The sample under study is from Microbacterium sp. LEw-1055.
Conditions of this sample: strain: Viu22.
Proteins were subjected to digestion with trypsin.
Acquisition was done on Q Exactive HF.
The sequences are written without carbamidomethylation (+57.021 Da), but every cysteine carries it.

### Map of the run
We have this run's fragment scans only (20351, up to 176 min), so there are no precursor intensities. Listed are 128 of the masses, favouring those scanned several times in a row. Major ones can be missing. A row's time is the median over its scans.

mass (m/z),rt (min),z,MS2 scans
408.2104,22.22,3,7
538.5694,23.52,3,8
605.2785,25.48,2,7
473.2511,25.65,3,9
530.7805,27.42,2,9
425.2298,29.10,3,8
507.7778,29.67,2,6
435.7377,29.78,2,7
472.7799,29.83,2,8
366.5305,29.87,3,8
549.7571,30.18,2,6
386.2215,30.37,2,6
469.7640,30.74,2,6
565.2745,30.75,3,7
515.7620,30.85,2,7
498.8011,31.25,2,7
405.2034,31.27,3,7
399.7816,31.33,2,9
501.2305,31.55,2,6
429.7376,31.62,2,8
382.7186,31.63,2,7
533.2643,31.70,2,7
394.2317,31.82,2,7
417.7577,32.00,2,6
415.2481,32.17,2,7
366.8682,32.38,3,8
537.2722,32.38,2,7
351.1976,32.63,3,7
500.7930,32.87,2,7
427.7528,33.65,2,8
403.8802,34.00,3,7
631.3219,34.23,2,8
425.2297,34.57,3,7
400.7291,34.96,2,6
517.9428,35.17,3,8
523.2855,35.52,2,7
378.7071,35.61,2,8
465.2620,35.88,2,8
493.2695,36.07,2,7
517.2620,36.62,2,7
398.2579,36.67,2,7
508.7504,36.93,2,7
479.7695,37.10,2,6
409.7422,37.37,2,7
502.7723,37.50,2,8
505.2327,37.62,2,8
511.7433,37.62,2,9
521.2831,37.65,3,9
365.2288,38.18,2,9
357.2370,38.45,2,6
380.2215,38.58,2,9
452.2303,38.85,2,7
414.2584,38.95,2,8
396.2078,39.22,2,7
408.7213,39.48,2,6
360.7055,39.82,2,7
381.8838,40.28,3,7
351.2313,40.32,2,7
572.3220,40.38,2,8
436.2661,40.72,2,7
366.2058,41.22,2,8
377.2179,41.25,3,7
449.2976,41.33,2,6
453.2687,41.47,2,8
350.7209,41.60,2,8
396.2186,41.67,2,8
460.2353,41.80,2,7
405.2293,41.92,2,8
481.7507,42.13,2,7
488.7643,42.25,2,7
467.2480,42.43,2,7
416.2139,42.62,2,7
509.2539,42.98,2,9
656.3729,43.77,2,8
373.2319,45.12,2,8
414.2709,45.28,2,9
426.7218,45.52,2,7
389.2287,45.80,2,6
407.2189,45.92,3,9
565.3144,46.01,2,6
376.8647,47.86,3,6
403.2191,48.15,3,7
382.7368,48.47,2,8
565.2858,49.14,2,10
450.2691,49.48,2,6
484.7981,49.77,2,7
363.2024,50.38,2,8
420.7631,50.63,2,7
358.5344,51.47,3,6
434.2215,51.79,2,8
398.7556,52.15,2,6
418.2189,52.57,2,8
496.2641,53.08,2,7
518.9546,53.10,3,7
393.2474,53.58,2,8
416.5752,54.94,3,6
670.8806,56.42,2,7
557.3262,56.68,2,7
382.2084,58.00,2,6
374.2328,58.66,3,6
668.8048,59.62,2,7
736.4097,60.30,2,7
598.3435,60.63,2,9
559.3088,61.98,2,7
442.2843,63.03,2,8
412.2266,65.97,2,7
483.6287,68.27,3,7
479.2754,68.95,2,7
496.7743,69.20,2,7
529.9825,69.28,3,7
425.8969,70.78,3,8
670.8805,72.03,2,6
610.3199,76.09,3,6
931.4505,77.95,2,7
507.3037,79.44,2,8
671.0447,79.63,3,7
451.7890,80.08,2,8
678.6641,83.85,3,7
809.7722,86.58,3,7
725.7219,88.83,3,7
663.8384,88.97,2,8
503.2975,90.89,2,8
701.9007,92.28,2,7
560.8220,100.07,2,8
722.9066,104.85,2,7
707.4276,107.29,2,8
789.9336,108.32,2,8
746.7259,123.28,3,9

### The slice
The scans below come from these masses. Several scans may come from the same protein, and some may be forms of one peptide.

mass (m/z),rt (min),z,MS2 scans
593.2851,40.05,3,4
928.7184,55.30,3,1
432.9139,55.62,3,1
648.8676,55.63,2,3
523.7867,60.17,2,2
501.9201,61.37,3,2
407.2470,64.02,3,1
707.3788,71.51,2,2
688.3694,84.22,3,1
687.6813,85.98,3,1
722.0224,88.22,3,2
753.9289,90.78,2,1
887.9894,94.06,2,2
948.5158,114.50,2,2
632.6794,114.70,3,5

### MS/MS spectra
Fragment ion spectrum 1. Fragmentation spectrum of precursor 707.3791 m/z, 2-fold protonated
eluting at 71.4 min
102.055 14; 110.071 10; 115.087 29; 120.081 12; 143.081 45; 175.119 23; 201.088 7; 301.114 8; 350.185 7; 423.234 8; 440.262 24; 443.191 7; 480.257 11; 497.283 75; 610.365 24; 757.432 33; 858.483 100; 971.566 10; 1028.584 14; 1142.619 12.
Fragment assignments: y1 +R (175.119) | y4 +PPA (440.262) | y5 +G (497.283) | y6 +I (610.365) | y7 +F (757.432) | y8 +T (858.483) | y9 +I (971.566) | y10 +G (1028.584) | y11 +N (1142.619) | b2 +AA (143.081) | b5 +ENG (443.191) | y4-NH3 (423.234) | y5-NH3 (480.257) | a2 (115.087) | int. AE (201.088) | int. ENG (301.114) | immonium E (102.055) | immonium F (120.081)
ID: AAENGITFIGPPAR 0.99

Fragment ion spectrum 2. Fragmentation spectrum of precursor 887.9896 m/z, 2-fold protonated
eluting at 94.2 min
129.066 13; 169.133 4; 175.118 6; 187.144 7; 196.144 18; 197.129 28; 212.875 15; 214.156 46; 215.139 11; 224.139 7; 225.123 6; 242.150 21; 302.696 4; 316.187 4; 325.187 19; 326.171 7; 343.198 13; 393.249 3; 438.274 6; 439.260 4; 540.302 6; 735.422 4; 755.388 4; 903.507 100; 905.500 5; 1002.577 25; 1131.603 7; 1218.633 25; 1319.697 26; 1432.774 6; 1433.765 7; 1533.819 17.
Fragment assignments: y1 +R (175.118) | y7 (735.422) | y9 +PA (903.507) | y10 +V (1002.577) | y11 +E (1131.603) | y12 +S (1218.633) | y13 +T (1319.697) | y14 +L (1432.774) | y15 +T (1533.819) | b2 +QI (242.150) | b3 +T (343.198) | b2-H2O (224.139) | b2-NH3 (225.123) | b3-H2O (325.187) | b3-NH3 (326.171) | b4-H2O (438.274) | b4-NH3 (439.260) | b5-NH3 (540.302) | b7-H2O (755.388) | a2 (214.156) | int. AG (129.066) | int. VP-CO (169.133) | int. IT-CO (187.144) | int. VP (197.129) | int. IT (215.139) | int. TLT (316.187)
ID: QITLTSEVPAGATIAFR 0.99

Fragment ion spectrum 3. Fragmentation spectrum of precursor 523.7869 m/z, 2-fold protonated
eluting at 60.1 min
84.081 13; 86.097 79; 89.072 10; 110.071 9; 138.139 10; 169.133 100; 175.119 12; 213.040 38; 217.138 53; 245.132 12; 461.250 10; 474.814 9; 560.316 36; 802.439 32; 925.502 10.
Fragment assignments: y1 +R (175.119) | y4 +NAT (461.250) | y5 +V (560.316) | y7 +EL (802.439) | b2 +LM (245.132) | a2 (217.138) | immonium L/I (86.097)
ID: LMELVNATR 0.99
From: Leucine--tRNA ligase (leuS, A0A147FBN1, Microbacterium testaceum)

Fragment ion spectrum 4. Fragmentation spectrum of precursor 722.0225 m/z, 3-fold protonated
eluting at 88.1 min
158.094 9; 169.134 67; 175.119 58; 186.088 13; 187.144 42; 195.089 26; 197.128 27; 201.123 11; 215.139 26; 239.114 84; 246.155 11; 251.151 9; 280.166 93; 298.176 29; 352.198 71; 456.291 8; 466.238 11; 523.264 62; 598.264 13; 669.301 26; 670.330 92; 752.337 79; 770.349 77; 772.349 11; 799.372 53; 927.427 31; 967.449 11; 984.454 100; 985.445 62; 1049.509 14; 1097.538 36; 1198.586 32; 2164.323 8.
Fragment assignments: y1 +R (175.119) | y2 +A (246.155) | y4 +GY (466.238) | y5 +G (523.264) | y6 +F (670.330) | y7 +E (799.372) | y8 +Q (927.427) | y9 +G (984.454) | y10 +L (1097.538) | y11 +T (1198.586) | b2 +TH (239.114) | b3 +L (352.198) | b5 +MD (598.264) | b6 +A (669.301) | b7 +T (770.349) | y1-NH3 (158.094) | b7-H2O (752.337) | b10-H2O (1049.509) | int. PV-CO (169.134) | int. GQ (186.088) | int. TL-CO (187.144) | int. PV (197.128) | int. VT (201.123) | int. TL (215.139) | int. HL (251.151) | int. TPV-H2O (280.166) | int. TPV (298.176)
ID: THLMDATPVTLGQEFGGYAR 0.99
From: Fumarate hydratase class II (aspA, A0A147F4C5, Microbacterium testaceum)

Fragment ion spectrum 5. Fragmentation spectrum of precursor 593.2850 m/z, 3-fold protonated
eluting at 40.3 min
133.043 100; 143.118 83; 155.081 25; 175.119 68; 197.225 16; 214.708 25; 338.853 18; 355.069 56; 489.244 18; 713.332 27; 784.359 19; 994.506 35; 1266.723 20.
Fragment assignments: y1 +R (175.119) | y5 (489.244) | y7 +SH (713.332) | y10 +PLA (994.506) | a2 (143.118) | int. GP (155.081) | immonium C(cam) (133.043)
ID: AVCGPANNPLASHAGADR 0.90

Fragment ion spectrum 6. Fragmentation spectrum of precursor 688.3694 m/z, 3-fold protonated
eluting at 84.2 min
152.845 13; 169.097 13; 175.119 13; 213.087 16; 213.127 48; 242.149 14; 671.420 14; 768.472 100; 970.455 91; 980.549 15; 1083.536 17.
Fragment assignments: y1 +R (175.119) | y6 (671.420) | y7 +P (768.472) | y9 +PD (980.549) | b10 (970.455) | b11 +I (1083.536) | int. PA (169.097) | int. PD (213.087) | int. LQ (242.149)
ID: ASPSRGDLADIPDPALQALR 0.90

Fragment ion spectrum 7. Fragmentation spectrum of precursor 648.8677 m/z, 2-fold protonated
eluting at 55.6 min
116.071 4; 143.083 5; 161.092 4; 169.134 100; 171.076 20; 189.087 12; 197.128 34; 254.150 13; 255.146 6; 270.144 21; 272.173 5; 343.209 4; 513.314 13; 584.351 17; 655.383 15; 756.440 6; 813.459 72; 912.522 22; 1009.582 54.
Fragment assignments: y2 +PR (272.173) | y3 +A (343.209) | y5 +GL (513.314) | y6 +A (584.351) | y7 +A (655.383) | y8 +T (756.440) | y9 +G (813.459) | y10 +V (912.522) | y11 +P (1009.582) | b2 +ST (189.087) | y2-NH3 (255.146) | b2-H2O (171.076) | b3-H2O (270.144) | a2 (161.092) | int. AA (143.083) | int. VP-CO (169.134) | int. VP (197.128) | int. PVG (254.150)
ID: STVPVGTAAGLAPR 0.99

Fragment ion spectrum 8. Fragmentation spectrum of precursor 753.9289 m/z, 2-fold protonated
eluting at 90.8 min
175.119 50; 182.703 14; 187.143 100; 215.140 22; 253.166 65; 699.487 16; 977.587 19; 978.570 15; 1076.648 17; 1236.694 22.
Fragment assignments: y1 +R (175.119) | y6 (699.487) | y8 +YD (977.587) | y9 +V (1076.648) | b2 +TL (215.140) | a2 (187.143)
ID: TLTDVYDKIGLLR 0.90

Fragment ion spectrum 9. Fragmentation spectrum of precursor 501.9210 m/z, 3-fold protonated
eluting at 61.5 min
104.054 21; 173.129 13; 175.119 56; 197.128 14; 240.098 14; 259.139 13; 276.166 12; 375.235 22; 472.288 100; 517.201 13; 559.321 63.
Fragment assignments: y1 +R (175.119) | y2 +T (276.166) | y3 +V (375.235) | y4 +P (472.288) | y5 +S (559.321) | y2-NH3 (259.139) | int. PV (197.128) | immonium M (104.054)
ID: MEQQIDSLSPVTR 0.99

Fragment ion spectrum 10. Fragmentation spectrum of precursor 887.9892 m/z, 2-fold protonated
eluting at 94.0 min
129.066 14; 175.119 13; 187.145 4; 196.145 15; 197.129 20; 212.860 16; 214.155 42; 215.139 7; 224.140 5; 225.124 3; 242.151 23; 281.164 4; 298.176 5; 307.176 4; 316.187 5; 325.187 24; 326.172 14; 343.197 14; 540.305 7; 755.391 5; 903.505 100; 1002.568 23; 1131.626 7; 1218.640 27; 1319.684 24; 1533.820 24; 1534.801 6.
Same precursor as scan 2 and at about the same time. The peaks in common include that scan's b3, y1, y9, y10, y11, y12, y13 and y15.
Fragment assignments: y1 +R (175.119) | y9 (903.505) | y10 +V (1002.568) | y11 +E (1131.626) | y12 +S (1218.640) | y13 +T (1319.684) | y15 +TL (1533.820) | b2 +QI (242.151) | b3 +T (343.197) | b2-H2O (224.140) | b2-NH3 (225.124) | b3-H2O (325.187) | b3-NH3 (326.172) | b5-NH3 (540.305) | b7-H2O (755.391) | a2 (214.155) | int. AG (129.066) | int. IT-CO (187.145) | int. VP (197.129) | int. IT (215.139) | int. TLT-H2O (298.176) | int. TLT (316.187)
ID: QITLTSEVPAGATIAFR 0.99

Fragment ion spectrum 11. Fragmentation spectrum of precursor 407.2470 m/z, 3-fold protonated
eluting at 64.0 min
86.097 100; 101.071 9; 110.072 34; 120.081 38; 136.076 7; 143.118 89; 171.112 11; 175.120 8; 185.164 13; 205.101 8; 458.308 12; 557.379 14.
Fragment assignments: y1 +R (175.120) | y4 +LLG (458.308) | y5 +V (557.379) | b2 +GI (171.112) | a2 (143.118) | immonium L/I (86.097) | immonium Q (101.071) | immonium H (110.072)
ID: GIGLGQHVLLGR 0.90

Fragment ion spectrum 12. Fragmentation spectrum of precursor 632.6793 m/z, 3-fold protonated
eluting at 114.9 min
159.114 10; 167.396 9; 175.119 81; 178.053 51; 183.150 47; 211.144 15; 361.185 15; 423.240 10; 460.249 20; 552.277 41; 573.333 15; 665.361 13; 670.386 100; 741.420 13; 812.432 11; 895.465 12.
Fragment assignments: y1 +R (175.119) | y3 +AD (361.185) | y4 +V (460.249) | y5 +L (573.333) | y6 +P (670.386) | y7 +A (741.420) | b4 (423.240) | b5 +E (552.277) | b6 +L (665.361) | b7 +F (812.432) | b8-H2O (895.465) | a2 (159.114) | int. PL-CO (183.150) | int. PL (211.144)
ID: SVVHELFTEIAPLVADR 0.99

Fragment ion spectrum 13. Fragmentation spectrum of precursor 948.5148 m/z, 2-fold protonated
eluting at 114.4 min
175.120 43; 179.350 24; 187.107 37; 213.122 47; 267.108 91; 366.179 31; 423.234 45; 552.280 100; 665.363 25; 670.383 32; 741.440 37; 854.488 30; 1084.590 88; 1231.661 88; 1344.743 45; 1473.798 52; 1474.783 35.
Same neutral mass as scan 12, in a different charge state and at about the same time. The peaks in common include scan 12's b4, b5, b6, y1 and y6.
Fragment assignments: y1 +R (175.120) | y6 (670.383) | y7 +A (741.440) | y10 +TEI (1084.590) | y11 +F (1231.661) | y12 +L (1344.743) | y13 +E (1473.798) | b2 +SV (187.107) | b4 +VH (423.234) | b5 +E (552.280) | b6 +L (665.363) | int. HE (267.108) | int. VHE (366.179)
ID: SVVHELFTEIAPLVADR 0.99

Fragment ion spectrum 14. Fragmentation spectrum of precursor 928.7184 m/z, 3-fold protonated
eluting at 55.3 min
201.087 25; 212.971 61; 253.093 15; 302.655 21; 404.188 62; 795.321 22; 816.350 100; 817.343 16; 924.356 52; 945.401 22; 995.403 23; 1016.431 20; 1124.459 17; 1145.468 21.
Fragment assignments: y4 (404.188) | y8 (816.350) | y9 +E (945.401) | y10 +A (1016.431) | y11 +E (1145.468) | b2 +HD (253.093) | b8 (795.321) | b9 +E (924.356) | b10 +A (995.403) | b11 +E (1124.459) | int. EA (201.087)
ID: HDVADGEAEAETEADVEAEPAEDGGRD 0.90

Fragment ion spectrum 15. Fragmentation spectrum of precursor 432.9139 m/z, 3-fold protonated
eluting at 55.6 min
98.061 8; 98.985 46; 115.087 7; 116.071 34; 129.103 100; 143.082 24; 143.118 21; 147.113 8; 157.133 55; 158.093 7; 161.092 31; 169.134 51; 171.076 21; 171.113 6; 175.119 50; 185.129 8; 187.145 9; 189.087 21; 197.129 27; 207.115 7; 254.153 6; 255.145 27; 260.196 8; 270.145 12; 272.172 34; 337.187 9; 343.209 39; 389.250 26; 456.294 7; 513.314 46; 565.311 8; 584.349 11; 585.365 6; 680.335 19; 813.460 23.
Same neutral mass as scan 7, in a different charge state and at about the same time. Recurring here: scan 7's b2, y2, y3, y5, y6 and y9.
Fragment assignments: y1 +R (175.119) | y2 +P (272.172) | y3 +A (343.209) | y4 +L (456.294) | y5 +G (513.314) | y6 +A (584.349) | y9 +GTA (813.460) | b2 +ST (189.087) | y1-NH3 (158.093) | y2-NH3 (255.145) | b2-H2O (171.076) | b3-H2O (270.145) | a2 (161.092)
ID: STVPVGTAAGLAPR 0.99

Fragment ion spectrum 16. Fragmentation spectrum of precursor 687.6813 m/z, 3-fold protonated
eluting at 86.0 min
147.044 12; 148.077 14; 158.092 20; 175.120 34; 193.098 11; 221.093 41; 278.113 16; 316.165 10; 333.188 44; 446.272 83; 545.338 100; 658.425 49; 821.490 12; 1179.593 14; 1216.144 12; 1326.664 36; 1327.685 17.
Fragment assignments: y1 +R (175.120) | y3 +SA (333.188) | y4 +L (446.272) | y5 +V (545.338) | y6 +L (658.425) | y7 +Y (821.490) | y11 (1179.593) | y12 +F (1326.664) | b2 +YG (221.093) | b3 +G (278.113) | y1-NH3 (158.092) | y3-NH3 (316.165) | a2 (193.098)
ID: YGGTEVKFGADDYLVLSAR 0.99

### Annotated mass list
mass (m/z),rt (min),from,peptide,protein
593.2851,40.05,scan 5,AVCGPANNPLASHAGADR,-
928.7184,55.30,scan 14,HDVADGEAEAETEADVEAEPAEDGGRD,-
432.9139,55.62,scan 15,STVPVGTAAGLAPR,-
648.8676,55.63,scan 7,STVPVGTAAGLAPR,-
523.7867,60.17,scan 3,LMELVNATR,leuS
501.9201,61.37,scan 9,MEQQIDSLSPVTR,-
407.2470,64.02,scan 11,GIGLGQHVLLGR,-
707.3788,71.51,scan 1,AAENGITFIGPPAR,-
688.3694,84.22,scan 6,ASPSRGDLADIPDPALQALR,-
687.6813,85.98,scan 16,YGGTEVKFGADDYLVLSAR,-
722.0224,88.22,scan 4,THLMDATPVTLGQEFGGYAR,aspA
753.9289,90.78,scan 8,TLTDVYDKIGLLR,-
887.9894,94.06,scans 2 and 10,QITLTSEVPAGATIAFR,-
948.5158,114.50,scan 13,SVVHELFTEIAPLVADR,-
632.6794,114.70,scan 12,SVVHELFTEIAPLVADR,-